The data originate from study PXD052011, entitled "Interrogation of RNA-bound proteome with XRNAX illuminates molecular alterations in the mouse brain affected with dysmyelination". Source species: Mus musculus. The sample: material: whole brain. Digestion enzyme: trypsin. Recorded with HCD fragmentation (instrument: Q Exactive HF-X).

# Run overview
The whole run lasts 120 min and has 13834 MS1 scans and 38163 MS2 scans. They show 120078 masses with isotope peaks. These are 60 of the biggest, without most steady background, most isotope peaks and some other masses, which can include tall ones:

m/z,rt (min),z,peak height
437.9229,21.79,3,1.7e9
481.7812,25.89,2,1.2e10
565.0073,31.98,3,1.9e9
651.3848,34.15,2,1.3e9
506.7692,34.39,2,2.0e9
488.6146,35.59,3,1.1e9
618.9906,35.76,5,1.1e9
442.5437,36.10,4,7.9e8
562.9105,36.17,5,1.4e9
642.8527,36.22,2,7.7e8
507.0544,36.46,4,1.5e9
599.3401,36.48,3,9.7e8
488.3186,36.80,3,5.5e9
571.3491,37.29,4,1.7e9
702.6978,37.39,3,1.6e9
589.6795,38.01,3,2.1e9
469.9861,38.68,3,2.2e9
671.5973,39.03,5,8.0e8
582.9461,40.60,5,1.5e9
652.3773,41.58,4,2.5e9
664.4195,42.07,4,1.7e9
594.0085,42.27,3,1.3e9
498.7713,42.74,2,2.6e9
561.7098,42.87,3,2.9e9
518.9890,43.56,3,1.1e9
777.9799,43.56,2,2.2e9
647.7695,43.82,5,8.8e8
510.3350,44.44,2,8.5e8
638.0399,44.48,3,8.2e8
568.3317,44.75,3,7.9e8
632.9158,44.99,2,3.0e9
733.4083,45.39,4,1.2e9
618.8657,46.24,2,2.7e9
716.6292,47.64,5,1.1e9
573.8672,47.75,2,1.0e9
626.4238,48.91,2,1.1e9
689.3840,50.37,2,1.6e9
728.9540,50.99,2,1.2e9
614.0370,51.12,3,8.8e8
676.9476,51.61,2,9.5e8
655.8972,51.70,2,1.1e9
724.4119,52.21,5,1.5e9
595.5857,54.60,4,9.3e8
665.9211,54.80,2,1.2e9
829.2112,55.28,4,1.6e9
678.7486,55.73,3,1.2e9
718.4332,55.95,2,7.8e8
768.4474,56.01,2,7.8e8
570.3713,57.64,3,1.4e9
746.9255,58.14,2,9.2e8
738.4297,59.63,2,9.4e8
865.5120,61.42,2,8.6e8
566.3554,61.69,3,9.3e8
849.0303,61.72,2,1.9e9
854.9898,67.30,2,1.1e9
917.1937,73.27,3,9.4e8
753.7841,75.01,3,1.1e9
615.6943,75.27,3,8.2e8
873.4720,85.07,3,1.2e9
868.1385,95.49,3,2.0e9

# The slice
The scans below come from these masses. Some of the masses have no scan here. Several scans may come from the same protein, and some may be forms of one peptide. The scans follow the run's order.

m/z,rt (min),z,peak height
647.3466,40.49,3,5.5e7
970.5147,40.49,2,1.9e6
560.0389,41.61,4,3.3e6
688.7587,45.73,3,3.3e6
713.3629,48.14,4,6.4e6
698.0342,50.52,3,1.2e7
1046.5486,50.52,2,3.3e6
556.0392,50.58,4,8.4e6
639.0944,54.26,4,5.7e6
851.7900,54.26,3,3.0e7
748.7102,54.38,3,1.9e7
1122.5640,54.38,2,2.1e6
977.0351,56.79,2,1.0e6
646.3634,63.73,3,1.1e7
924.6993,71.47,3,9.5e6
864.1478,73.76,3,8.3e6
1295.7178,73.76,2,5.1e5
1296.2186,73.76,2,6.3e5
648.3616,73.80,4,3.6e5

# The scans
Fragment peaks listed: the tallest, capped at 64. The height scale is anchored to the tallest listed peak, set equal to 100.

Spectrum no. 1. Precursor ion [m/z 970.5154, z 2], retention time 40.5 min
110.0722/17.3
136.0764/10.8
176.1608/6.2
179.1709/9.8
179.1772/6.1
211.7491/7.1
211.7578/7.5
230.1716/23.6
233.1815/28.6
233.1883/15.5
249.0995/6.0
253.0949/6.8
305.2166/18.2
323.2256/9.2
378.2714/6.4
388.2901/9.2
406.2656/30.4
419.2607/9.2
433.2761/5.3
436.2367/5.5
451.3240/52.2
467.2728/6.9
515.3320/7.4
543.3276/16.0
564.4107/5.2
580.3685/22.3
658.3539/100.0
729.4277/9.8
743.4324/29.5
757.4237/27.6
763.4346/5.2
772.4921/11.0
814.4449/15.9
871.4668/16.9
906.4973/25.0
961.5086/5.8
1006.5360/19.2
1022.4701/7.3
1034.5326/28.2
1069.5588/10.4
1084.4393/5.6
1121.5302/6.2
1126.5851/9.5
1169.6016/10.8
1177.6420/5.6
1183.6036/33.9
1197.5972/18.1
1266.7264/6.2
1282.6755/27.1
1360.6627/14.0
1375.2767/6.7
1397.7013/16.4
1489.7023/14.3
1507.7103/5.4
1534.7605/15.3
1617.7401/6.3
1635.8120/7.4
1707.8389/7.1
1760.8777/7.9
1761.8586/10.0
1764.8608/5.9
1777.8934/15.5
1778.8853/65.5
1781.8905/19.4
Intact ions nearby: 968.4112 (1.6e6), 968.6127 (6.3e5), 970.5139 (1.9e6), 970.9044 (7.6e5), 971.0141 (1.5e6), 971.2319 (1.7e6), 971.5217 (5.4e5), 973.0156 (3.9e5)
Peak labels: 451.3240: y1, 580.3685: y2, 743.4324: y3, 906.4973: y4, 1069.5588: y5, 1126.5851: y6, 1183.6036: y7, 1282.6755: y8, 1397.7013: y9, 1534.7605: y10, 406.2656: b1, 543.3276: b2, 658.3539: b3, 757.4237: b4, 814.4449: b5, 871.4668: b6, 436.2367: b6++, 1034.5326: b7, 1197.5972: b8, 1360.6627: b9, 1489.7023: b10, 378.2714: a1, 515.3320: a2, 729.4277: a4, 1006.5360: a7, 1169.6016: a8, 961.5086: precursor-H2O++, 253.0949: HD internal, 110.0722: imm H, 136.0764: imm Y, 305.2166: whole tag
Call: [+304.2071]-THDVGGYYYEK[+304.2071] 0.99

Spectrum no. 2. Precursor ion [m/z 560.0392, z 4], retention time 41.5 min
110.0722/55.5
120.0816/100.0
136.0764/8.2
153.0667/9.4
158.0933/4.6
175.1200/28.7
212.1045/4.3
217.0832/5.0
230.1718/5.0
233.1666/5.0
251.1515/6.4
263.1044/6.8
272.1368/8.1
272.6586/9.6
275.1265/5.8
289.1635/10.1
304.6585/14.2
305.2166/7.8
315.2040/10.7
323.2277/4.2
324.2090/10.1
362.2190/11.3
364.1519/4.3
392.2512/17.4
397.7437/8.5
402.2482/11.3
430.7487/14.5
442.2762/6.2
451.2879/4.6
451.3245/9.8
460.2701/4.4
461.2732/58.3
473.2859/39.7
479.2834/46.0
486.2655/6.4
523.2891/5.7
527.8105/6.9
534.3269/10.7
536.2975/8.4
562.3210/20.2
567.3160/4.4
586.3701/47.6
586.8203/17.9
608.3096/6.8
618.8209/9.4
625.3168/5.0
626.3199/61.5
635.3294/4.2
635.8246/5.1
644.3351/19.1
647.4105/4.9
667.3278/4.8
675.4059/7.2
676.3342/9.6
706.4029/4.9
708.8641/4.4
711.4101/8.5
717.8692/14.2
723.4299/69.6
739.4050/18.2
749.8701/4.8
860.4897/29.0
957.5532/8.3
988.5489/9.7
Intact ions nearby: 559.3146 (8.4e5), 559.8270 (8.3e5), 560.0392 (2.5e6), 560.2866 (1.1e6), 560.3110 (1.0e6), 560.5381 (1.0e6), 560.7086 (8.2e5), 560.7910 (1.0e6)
Peak labels: 175.1200: y1, 289.1635: y2, 402.2482: y3, 473.2859: y4, 586.3701: y5, 723.4299: y6, 362.2190: y6++, 860.4897: y7, 430.7487: y7++, 988.5489: y8, 618.8209: y10++, 676.3342: y11++, 749.8701: y12++, 392.2512: b1, 479.2834: b2, 626.3199: b3, 739.4050: b4, 158.0933: y1-NH3, 272.1368: y2-NH3, 706.4029: y6-NH3, 486.2655: y8-NH3++, 586.8203: y10-CH4SO++, 644.3351: y11-CH4SO++, 667.3278: y11-H2O++, 717.8692: y12-CH4SO++, 461.2732: b2-H2O, 562.3210: b3-CH4SO, 608.3096: b3-H2O, 675.4059: b4-CH4SO, 451.2879: a2, 711.4101: a4, 217.0832: DT internal, 251.1515: HL internal, 263.1044: FD internal, 275.1265: HH internal, 364.1519: FDT internal, 110.0722: imm H, 120.0816: imm F, 305.2166: whole tag
Call: [+304.2071]-SSM[+15.9949]LFDTM[+15.9949]QHHLALNR 0.99

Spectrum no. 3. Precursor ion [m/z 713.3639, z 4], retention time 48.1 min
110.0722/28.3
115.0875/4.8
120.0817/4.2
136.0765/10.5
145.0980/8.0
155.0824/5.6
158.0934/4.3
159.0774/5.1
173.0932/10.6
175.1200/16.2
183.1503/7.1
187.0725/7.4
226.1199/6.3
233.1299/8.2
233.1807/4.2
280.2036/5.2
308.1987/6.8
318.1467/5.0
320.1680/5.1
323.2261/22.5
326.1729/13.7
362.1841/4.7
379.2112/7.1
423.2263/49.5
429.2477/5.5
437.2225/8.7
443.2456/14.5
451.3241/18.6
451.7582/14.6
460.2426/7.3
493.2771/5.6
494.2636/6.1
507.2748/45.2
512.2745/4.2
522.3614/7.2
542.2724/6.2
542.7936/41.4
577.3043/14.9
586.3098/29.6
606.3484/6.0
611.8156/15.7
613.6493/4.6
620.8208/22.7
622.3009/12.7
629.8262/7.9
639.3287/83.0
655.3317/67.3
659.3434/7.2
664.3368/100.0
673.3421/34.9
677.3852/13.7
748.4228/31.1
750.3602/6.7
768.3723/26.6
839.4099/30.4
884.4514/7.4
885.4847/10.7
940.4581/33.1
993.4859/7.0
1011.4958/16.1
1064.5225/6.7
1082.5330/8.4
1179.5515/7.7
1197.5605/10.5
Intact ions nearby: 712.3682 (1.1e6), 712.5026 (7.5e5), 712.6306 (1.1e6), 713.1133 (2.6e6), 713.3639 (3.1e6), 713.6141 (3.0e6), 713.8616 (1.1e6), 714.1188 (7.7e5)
Peak labels: 175.1200: y1, 379.2112: y3, 542.2724: y4, 639.3287: y5, 320.1680: y5++, 768.3723: y6, 839.4099: y7, 940.4581: y8, 1011.4958: y9, 1082.5330: y10, 1197.5605: y11, 606.3484: b3, 677.3852: b4, 748.4228: b5, 885.4847: b6, 443.2456: b6++, 507.2748: b7++, 542.7936: b8++, 586.3098: b9++, 629.8262: b10++, 673.3421: b11++, 884.4514: b15++, 158.0934: y1-NH3, 362.1841: y3-NH3, 622.3009: y5-NH3, 750.3602: y6-H2O, 993.4859: y9-H2O, 1064.5225: y10-H2O, 1179.5515: y11-H2O, 577.3043: b9-H2O++, 620.8208: b10-H2O++, 664.3368: b11-H2O++, 145.0980: TA-CO internal, 155.0824: TA-H2O internal, 159.0774: AS internal, 173.0932: TA internal, 187.0725: DA internal, 308.1987: PPI internal, 318.1467: PYG internal, 326.1729: PID internal, 423.2263: PPID internal, 494.2636: PPIDA internal, 110.0722: imm H, 120.0817: imm F, 136.0765: imm Y
Call: [+304.2071]-ETAAAHQASSSPPIDAATAEPYGFR selected as M+1 0.99

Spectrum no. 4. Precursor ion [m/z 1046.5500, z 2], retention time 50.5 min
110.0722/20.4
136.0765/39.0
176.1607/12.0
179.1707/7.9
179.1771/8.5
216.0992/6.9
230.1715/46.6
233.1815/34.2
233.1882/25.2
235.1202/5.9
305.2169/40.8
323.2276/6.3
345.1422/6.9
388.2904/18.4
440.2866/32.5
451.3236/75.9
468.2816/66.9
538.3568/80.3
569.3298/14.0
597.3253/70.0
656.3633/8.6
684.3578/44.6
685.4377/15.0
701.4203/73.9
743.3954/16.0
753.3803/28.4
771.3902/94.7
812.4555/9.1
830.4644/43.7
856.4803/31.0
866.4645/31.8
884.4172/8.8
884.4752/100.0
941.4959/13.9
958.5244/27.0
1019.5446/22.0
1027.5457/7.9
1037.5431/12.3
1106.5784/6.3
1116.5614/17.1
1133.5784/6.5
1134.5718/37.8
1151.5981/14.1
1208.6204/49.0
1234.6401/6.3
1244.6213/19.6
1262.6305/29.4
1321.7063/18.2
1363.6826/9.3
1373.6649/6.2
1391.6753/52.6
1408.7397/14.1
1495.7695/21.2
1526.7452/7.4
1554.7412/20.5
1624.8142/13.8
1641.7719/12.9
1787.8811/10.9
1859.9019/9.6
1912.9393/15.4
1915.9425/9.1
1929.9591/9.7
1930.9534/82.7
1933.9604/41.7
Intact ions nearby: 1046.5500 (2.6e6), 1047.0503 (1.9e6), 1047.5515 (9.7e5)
Peak labels: 451.3236: y1, 538.3568: y2, 701.4203: y3, 830.4644: y4, 958.5244: y5, 1208.6204: y7, 1321.7063: y8, 1408.7397: y9, 1495.7695: y10, 1624.8142: y11, 468.2816: b1, 597.3253: b2, 684.3578: b3, 771.3902: b4, 884.4752: b5, 1134.5718: b7, 1262.6305: b8, 1391.6753: b9, 1554.7412: b10, 1641.7719: b11, 812.4555: y4-H2O, 941.4959: y5-NH3, 1027.5457: y6-H2O, 753.3803: b4-H2O, 866.4645: b5-H2O, 1116.5614: b7-H2O, 1244.6213: b8-H2O, 1373.6649: b9-H2O, 440.2866: a1, 569.3298: a2, 656.3633: a3, 743.3954: a4, 856.4803: a5, 1106.5784: a7, 1234.6401: a8, 1363.6826: a9, 1526.7452: a10, 1037.5431: precursor-H2O++, 216.0992: SQ internal, 345.1422: SQE internal, 136.0765: imm Y, 305.2169: whole tag
Call: [+304.2071]-YESSLYSQEYSK[+304.2071] 0.99

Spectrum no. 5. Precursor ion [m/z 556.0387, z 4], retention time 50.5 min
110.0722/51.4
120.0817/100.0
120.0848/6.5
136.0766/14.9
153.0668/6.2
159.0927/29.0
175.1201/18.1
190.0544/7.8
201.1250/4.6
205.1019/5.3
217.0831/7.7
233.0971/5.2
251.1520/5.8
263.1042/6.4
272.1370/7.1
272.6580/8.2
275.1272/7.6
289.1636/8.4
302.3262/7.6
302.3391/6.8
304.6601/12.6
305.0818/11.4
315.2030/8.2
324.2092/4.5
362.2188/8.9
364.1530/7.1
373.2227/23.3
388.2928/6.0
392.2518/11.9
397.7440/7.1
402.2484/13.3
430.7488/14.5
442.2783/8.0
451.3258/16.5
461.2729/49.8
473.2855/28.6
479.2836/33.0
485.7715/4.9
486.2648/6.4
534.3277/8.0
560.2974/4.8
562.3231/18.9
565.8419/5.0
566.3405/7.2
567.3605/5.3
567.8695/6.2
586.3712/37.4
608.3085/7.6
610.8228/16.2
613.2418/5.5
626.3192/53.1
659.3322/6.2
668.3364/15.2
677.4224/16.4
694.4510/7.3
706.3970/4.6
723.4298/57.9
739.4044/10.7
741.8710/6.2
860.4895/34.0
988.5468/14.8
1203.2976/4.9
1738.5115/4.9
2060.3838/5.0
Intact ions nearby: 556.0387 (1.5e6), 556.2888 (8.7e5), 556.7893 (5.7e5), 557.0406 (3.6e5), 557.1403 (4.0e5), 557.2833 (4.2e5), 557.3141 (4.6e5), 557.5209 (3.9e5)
Compared with scan 2, this peptide measures about 16.00 Da lighter. Recurring here: scan 2's y3, y4, y5, y6, y6++, y7, y7++ and y8. Moved by the same mass, divided by the ion's charge: that scan's y10++ to 610.8228, y11++ to 668.3364, y12++ to 741.8710.
Peak labels: 175.1201: y1, 289.1636: y2, 402.2484: y3, 473.2855: y4, 586.3712: y5, 723.4298: y6, 362.2188: y6++, 860.4895: y7, 430.7488: y7++, 988.5468: y8, 560.2974: y9++, 610.8228: y10++, 668.3364: y11++, 741.8710: y12++, 392.2518: b1, 479.2836: b2, 626.3192: b3, 739.4044: b4, 272.1370: y2-NH3, 706.3970: y6-NH3, 486.2648: y8-NH3++, 659.3322: y11-H2O++, 461.2729: b2-H2O, 562.3231: b3-CH4SO, 608.3085: b3-H2O, 205.1019: TM-CO internal, 217.0831: DT internal, 233.0971: TM internal, 251.1520: HL internal, 263.1042: FD internal, 275.1272: HH internal, 364.1530: FDT internal, 110.0722: imm H, 120.0817: imm F
Call: [+304.2071]-SSM[+15.9949]LFDTMQHHLALNR 0.99

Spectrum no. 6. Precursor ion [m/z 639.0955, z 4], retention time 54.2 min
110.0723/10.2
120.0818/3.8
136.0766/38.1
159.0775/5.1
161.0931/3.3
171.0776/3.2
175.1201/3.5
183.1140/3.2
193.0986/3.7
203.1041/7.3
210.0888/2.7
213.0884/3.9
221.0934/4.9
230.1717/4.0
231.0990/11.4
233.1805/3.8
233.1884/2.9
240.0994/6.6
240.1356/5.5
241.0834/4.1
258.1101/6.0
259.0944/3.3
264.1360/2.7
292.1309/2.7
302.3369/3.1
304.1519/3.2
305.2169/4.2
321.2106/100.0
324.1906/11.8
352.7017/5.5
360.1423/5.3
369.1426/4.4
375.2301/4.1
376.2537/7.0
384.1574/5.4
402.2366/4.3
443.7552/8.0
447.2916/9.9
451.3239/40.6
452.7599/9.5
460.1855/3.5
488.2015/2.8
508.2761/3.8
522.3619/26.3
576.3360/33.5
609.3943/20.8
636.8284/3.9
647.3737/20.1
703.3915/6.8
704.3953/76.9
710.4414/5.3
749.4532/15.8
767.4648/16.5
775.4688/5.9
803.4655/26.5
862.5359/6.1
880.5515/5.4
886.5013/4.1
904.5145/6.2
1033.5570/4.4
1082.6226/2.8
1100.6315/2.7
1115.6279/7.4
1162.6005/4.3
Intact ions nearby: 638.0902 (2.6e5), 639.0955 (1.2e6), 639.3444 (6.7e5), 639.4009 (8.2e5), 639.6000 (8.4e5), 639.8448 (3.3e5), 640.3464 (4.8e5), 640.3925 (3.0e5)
Peak labels: 451.3239: y1, 522.3619: y2, 609.3943: y3, 710.4414: y4, 767.4648: y5, 880.5515: y6, 1100.6315: y8, 376.2537: b1, 447.2916: b2, 576.3360: b3, 647.3737: b4, 704.3953: b5, 803.4655: b6, 904.5145: b7, 1033.5570: b8, 1162.6005: b9, 749.4532: y5-H2O, 375.2301: y5-H2O++, 862.5359: y6-H2O, 1082.6226: y8-H2O, 886.5013: b7-H2O, 775.4688: a6, 159.0775: GT internal, 193.0986: YG-CO internal, 203.1041: TE-CO internal, 213.0884: TE-H2O internal, 221.0934: YG internal, 231.0990: TE internal, 240.0994: EQ-H2O internal, 241.0834: EE-H2O internal, 258.1101: EQ internal, 259.0944: EE internal, 264.1360: QY-CO internal, 292.1309: QY internal, 360.1423: TEE internal, 384.1574: YGY internal, 488.2015: TEEQ internal, 136.0766: imm Y, 305.2169: whole tag
Call: [+304.2071]-AAEAGVTEEQYGYLGTSAK[+304.2071] 0.99

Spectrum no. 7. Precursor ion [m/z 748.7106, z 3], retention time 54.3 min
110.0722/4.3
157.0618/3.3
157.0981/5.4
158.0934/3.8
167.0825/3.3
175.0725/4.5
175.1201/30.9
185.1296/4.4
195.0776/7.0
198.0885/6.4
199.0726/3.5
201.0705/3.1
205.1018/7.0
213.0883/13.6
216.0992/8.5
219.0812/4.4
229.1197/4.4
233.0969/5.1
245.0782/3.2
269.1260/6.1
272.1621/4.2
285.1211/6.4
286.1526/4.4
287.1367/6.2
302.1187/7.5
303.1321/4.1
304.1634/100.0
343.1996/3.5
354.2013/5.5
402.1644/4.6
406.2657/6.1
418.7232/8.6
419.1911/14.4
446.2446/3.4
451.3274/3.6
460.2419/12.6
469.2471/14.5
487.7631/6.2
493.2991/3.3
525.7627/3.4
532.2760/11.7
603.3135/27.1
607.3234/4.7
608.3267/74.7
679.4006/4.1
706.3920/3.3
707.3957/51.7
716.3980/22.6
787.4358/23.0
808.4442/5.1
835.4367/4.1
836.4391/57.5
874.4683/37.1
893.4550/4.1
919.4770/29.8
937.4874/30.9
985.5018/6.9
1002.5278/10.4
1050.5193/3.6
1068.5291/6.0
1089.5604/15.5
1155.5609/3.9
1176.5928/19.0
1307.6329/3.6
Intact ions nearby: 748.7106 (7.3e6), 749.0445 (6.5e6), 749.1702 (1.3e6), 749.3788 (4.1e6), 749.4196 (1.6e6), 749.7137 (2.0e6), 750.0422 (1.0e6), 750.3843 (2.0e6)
Peak labels: 175.1201: y1, 304.1634: y2, 419.1911: y3, 532.2760: y4, 603.3135: y5, 716.3980: y6, 787.4358: y7, 874.4683: y8, 1002.5278: y9, 1089.5604: y10, 1176.5928: y11, 1307.6329: y12, 406.2657: b1, 493.2991: b2, 608.3267: b3, 707.3957: b4, 836.4391: b5, 937.4874: b6, 1068.5291: b7, 1155.5609: b8, 158.0934: y1-NH3, 286.1526: y2-H2O, 287.1367: y2-NH3, 402.1644: y3-NH3, 985.5018: y9-NH3, 919.4770: b6-H2O, 1050.5193: b7-H2O, 679.4006: a4, 808.4442: a5, 157.0618: SS-H2O internal, 175.0725: SS internal, 185.1296: AL internal, 198.0885: SQ-H2O internal, 201.0705: MS-H2O internal, 205.1018: TM-CO internal, 216.0992: SQ internal, 219.0812: MS internal, 229.1197: VE internal, 233.0969: TM internal, 245.0782: DE internal, 272.1621: SAL internal, 285.1211: SSQ-H2O internal, 303.1321: SSQ internal, 343.1996: SALA internal
Call: [+304.2071]-TSDVETMSSQSALALDER 0.99

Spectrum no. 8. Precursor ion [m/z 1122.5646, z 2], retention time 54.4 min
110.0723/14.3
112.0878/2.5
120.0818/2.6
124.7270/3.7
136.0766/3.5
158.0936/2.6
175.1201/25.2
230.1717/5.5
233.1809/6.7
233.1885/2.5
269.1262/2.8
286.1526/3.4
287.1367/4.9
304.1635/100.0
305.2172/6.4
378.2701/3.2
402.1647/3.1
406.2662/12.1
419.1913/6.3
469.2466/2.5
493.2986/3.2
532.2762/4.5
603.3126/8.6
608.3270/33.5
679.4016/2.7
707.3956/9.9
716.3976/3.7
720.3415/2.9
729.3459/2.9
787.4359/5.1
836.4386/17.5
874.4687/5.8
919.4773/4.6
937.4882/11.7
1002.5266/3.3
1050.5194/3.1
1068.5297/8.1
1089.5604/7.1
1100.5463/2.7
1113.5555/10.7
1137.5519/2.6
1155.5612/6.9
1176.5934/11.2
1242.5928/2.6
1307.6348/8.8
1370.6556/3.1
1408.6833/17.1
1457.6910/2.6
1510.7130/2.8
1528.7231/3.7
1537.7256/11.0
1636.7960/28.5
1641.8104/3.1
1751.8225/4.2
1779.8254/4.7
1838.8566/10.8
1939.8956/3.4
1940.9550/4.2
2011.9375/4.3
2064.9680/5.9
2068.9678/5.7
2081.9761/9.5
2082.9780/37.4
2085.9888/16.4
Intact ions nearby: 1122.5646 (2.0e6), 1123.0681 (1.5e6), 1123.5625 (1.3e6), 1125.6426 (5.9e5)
Same neutral mass as scan 7, at another charge and at about the same time. Shared peaks include that scan's y5, y6, y7, y8, y9, y10, y11 and y12.
Peak labels: 175.1201: y1, 304.1635: y2, 419.1913: y3, 532.2762: y4, 603.3126: y5, 716.3976: y6, 787.4359: y7, 874.4687: y8, 1002.5266: y9, 1089.5604: y10, 1176.5934: y11, 1307.6348: y12, 1408.6833: y13, 1537.7256: y14, 1636.7960: y15, 1751.8225: y16, 1838.8566: y17, 406.2662: b1, 493.2986: b2, 608.3270: b3, 707.3956: b4, 836.4386: b5, 937.4882: b6, 1068.5297: b7, 1155.5612: b8, 1242.5928: b9, 1370.6556: b10, 1457.6910: b11, 1528.7231: b12, 1641.8104: b13, 1940.9550: b16, 158.0936: y1-NH3, 286.1526: y2-H2O, 287.1367: y2-NH3, 402.1647: y3-NH3, 919.4773: b6-H2O, 1050.5194: b7-H2O, 1137.5519: b8-H2O, 1510.7130: b12-H2O, 378.2701: a1, 679.4016: a4, 1113.5555: precursor-H2O++, 112.0878: imm R-NH3, 305.2172: whole tag
Call: [+304.2071]-TSDVETMSSQSALALDER 0.99

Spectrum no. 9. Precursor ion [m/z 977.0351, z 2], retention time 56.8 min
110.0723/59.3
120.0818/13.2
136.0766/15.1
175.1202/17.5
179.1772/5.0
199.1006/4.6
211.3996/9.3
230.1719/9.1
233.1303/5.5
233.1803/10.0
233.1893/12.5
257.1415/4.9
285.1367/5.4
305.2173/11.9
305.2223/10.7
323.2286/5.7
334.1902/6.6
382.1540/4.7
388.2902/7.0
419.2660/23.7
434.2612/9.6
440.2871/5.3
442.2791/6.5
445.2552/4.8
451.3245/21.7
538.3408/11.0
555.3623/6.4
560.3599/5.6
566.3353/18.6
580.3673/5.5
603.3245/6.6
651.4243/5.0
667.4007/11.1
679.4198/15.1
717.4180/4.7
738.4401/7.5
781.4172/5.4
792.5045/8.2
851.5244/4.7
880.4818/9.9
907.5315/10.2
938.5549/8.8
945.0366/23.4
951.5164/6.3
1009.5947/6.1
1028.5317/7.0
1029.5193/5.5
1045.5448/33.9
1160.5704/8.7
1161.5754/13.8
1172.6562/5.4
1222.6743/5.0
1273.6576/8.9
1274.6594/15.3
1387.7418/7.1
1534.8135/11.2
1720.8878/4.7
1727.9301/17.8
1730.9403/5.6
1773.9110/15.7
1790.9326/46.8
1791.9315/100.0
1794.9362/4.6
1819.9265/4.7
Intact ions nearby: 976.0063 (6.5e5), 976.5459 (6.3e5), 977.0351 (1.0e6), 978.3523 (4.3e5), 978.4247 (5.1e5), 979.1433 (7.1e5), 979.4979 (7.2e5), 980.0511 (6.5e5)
Peak labels: 451.3245: y1, 580.3673: y2, 667.4007: y3, 738.4401: y4, 851.5244: y5, 938.5549: y6, 1009.5947: y7, 1172.6562: y8, 434.2612: b1, 781.4172: b4, 717.4180: b4-CH4SO, 880.4818: b5-CH4SO, 951.5164: b6-CH4SO, 1222.6743: b9-CH4SO, 945.0366: precursor-CH4SO++, 136.0766: imm Y, 305.2173: whole tag
Call: [+304.2071]-EM[+15.9949]SLYASLASEK[+304.2071] 0.90

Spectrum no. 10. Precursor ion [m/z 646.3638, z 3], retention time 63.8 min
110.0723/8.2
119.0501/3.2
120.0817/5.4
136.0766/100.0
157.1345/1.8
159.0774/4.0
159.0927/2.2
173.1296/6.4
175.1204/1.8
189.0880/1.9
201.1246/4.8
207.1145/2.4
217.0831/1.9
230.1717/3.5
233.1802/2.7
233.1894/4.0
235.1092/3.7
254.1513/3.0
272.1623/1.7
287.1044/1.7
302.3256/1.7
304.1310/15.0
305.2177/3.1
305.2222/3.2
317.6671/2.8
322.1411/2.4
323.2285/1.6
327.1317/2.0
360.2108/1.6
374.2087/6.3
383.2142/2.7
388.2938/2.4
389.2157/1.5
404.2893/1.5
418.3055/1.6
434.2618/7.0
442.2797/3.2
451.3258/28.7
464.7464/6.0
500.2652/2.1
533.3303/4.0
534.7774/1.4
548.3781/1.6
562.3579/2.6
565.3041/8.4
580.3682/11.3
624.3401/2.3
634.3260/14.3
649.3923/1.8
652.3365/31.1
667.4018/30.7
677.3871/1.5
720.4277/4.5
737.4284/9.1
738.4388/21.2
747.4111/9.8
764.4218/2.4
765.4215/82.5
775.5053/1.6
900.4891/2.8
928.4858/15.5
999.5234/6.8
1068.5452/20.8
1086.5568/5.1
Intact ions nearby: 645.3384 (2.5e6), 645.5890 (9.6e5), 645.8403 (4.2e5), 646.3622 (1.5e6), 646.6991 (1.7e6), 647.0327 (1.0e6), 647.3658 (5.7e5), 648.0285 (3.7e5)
Compared with scan 9, this peptide measures about 15.99 Da lighter. The peaks in common include scan 9's b1, y1, y2, y3 and y4. Shifted by that mass: scan 9's b4 to 765.4215.
Peak labels: 451.3258: y1, 580.3682: y2, 667.4018: y3, 738.4388: y4, 434.2618: b1, 565.3041: b2, 652.3365: b3, 765.4215: b4, 928.4858: b5, 999.5234: b6, 1086.5568: b7, 562.3579: y2-H2O, 649.3923: y3-H2O, 720.4277: y4-H2O, 634.3260: b3-H2O, 747.4111: b4-H2O, 1068.5452: b7-H2O, 624.3401: a3, 737.4284: a4, 900.4891: a5, 159.0774: AS internal, 173.1296: SL-CO internal, 189.0880: SE-CO internal, 201.1246: SL internal, 207.1145: YA-CO internal, 217.0831: SE internal, 235.1092: YA internal, 254.1513: ASL-H2O internal, 272.1623: ASL internal, 304.1310: YAS-H2O internal, 322.1411: YAS internal, 136.0766: imm Y, 305.2177: whole tag
Call: [+304.2071]-EMSLYASLASEK[+304.2071] 0.99

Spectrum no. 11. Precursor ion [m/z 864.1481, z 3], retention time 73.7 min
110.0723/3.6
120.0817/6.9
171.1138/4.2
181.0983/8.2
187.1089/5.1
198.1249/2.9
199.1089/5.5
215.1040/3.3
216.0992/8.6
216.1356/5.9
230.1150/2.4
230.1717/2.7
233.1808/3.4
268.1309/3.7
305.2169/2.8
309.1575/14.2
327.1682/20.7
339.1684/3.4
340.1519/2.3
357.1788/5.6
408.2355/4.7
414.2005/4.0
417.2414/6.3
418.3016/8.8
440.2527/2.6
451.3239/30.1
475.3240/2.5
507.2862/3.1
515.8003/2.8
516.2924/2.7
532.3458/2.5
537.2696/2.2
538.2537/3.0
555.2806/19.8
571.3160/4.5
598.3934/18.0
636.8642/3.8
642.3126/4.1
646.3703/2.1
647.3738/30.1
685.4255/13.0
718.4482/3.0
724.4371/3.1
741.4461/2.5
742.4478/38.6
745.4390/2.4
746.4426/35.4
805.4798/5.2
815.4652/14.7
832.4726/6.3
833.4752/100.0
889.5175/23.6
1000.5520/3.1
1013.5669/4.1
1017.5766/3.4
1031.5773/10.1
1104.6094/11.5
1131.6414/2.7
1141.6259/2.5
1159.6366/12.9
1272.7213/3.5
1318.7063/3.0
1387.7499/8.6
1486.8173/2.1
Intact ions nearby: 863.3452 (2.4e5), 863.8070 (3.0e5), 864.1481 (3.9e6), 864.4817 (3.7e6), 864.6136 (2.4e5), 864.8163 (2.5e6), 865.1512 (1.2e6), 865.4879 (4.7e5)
Peak labels: 451.3239: y1, 598.3934: y2, 685.4255: y3, 742.4478: y4, 889.5175: y5, 1017.5766: y6, 1104.6094: y7, 1318.7063: y9, 418.3016: b1, 475.3240: b2, 532.3458: b3, 647.3738: b4, 746.4426: b5, 833.4752: b6, 1031.5773: b8, 1159.6366: b9, 1272.7213: b10, 1387.7499: b11, 1486.8173: b12, 724.4371: y4-H2O, 1000.5520: y6-NH3, 815.4652: b6-H2O, 1013.5669: b8-H2O, 1141.6259: b9-H2O, 718.4482: a5, 805.4798: a6, 1131.6414: a9, 171.1138: PT-CO internal, 181.0983: PT-H2O internal, 187.1089: VS internal, 199.1089: PT internal, 215.1040: DV internal, 216.0992: SQ internal, 230.1150: TQ internal, 309.1575: PTQ-H2O internal, 327.1682: PTQ internal, 357.1788: QID internal, 414.2005: SPTQ internal, 440.2527: PTQI internal, 555.2806: PTQID internal, 120.0817: imm F, 305.2169: whole tag
Call: [+304.2071]-LGGDVSPTQIDVSQFGSFK[+304.2071] 0.99

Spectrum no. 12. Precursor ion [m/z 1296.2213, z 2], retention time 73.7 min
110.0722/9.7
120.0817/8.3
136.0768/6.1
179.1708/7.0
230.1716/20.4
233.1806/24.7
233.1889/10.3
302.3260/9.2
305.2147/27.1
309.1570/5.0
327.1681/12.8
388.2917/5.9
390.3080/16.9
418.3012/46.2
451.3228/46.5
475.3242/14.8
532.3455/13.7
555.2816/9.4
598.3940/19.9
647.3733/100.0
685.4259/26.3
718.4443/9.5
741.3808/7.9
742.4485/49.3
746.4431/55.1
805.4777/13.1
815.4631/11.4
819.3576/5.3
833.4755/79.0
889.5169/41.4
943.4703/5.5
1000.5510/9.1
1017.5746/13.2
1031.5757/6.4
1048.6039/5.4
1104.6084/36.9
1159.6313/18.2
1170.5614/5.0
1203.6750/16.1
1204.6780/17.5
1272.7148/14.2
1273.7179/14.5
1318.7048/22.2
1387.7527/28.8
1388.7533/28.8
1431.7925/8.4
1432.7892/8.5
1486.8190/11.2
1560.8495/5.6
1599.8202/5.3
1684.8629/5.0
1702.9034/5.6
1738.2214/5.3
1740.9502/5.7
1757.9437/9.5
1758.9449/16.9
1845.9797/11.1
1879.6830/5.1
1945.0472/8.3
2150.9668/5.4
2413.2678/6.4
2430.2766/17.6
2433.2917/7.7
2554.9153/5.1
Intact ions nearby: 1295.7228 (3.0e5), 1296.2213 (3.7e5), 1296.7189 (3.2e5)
Peak labels: 451.3228: y1, 598.3940: y2, 685.4259: y3, 742.4485: y4, 889.5169: y5, 1017.5746: y6, 1104.6084: y7, 1203.6750: y8, 1318.7048: y9, 1431.7925: y10, 1757.9437: y13, 418.3012: b1, 475.3242: b2, 532.3455: b3, 647.3733: b4, 746.4431: b5, 833.4755: b6, 1031.5757: b8, 1159.6313: b9, 1272.7148: b10, 1387.7527: b11, 1486.8190: b12, 1000.5510: y6-NH3, 815.4631: b6-H2O, 390.3080: a1, 718.4443: a5, 805.4777: a6, 309.1570: PTQ-H2O internal, 327.1681: PTQ internal, 555.2816: PTQID internal, 120.0817: imm F, 305.2147: whole tag, 1204.6780: y8 13C, 1273.7179: b10 13C, 1388.7533: b11 13C, 1432.7892: y10 13C, 1758.9449: y13 13C
Call: [+304.2071]-LGGDVSPTQIDVSQFGSFK[+304.2071] selected as M+1 0.99

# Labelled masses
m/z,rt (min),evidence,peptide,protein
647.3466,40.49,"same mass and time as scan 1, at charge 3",[+304.2071]-THDVGGYYYEK[+304.2071],Map1b
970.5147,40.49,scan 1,[+304.2071]-THDVGGYYYEK[+304.2071],Map1b
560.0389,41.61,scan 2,[+304.2071]-SSM[+15.9949]LFDTM[+15.9949]QHHLALNR,Map1b
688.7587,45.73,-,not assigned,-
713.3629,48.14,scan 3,[+304.2071]-ETAAAHQASSSPPIDAATAEPYGFR selected as M+1,Map1b
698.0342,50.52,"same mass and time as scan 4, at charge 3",[+304.2071]-YESSLYSQEYSK[+304.2071],Map1b
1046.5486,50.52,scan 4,[+304.2071]-YESSLYSQEYSK[+304.2071],Map1b
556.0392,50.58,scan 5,[+304.2071]-SSM[+15.9949]LFDTMQHHLALNR,Map1b
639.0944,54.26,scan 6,[+304.2071]-AAEAGVTEEQYGYLGTSAK[+304.2071],Map1b
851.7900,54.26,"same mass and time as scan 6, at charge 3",[+304.2071]-AAEAGVTEEQYGYLGTSAK[+304.2071],Map1b
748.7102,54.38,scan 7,[+304.2071]-TSDVETMSSQSALALDER,Map1b
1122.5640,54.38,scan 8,[+304.2071]-TSDVETMSSQSALALDER,Map1b
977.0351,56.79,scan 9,[+304.2071]-EM[+15.9949]SLYASLASEK[+304.2071],Map1b
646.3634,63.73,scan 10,[+304.2071]-EMSLYASLASEK[+304.2071],Map1b
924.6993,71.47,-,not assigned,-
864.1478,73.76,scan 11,[+304.2071]-LGGDVSPTQIDVSQFGSFK[+304.2071],Map1b
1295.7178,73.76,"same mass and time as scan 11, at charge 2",[+304.2071]-LGGDVSPTQIDVSQFGSFK[+304.2071],Map1b
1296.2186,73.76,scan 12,[+304.2071]-LGGDVSPTQIDVSQFGSFK[+304.2071] selected as M+1,Map1b
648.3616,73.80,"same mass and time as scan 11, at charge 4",[+304.2071]-LGGDVSPTQIDVSQFGSFK[+304.2071],Map1b

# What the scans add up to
- Scans 1, 2, 3, 4, 5, 6, 7, 8, 9, 10, 11 and 12: 8 peptides of Microtubule-associated protein 1B (Map1b, P14873). These scans cover residues 1049-1067, 1162-1173, 1473-1490, 1492-1510, 1754-1765, 1805-1845 and 1894-1904 of its 2464 residues.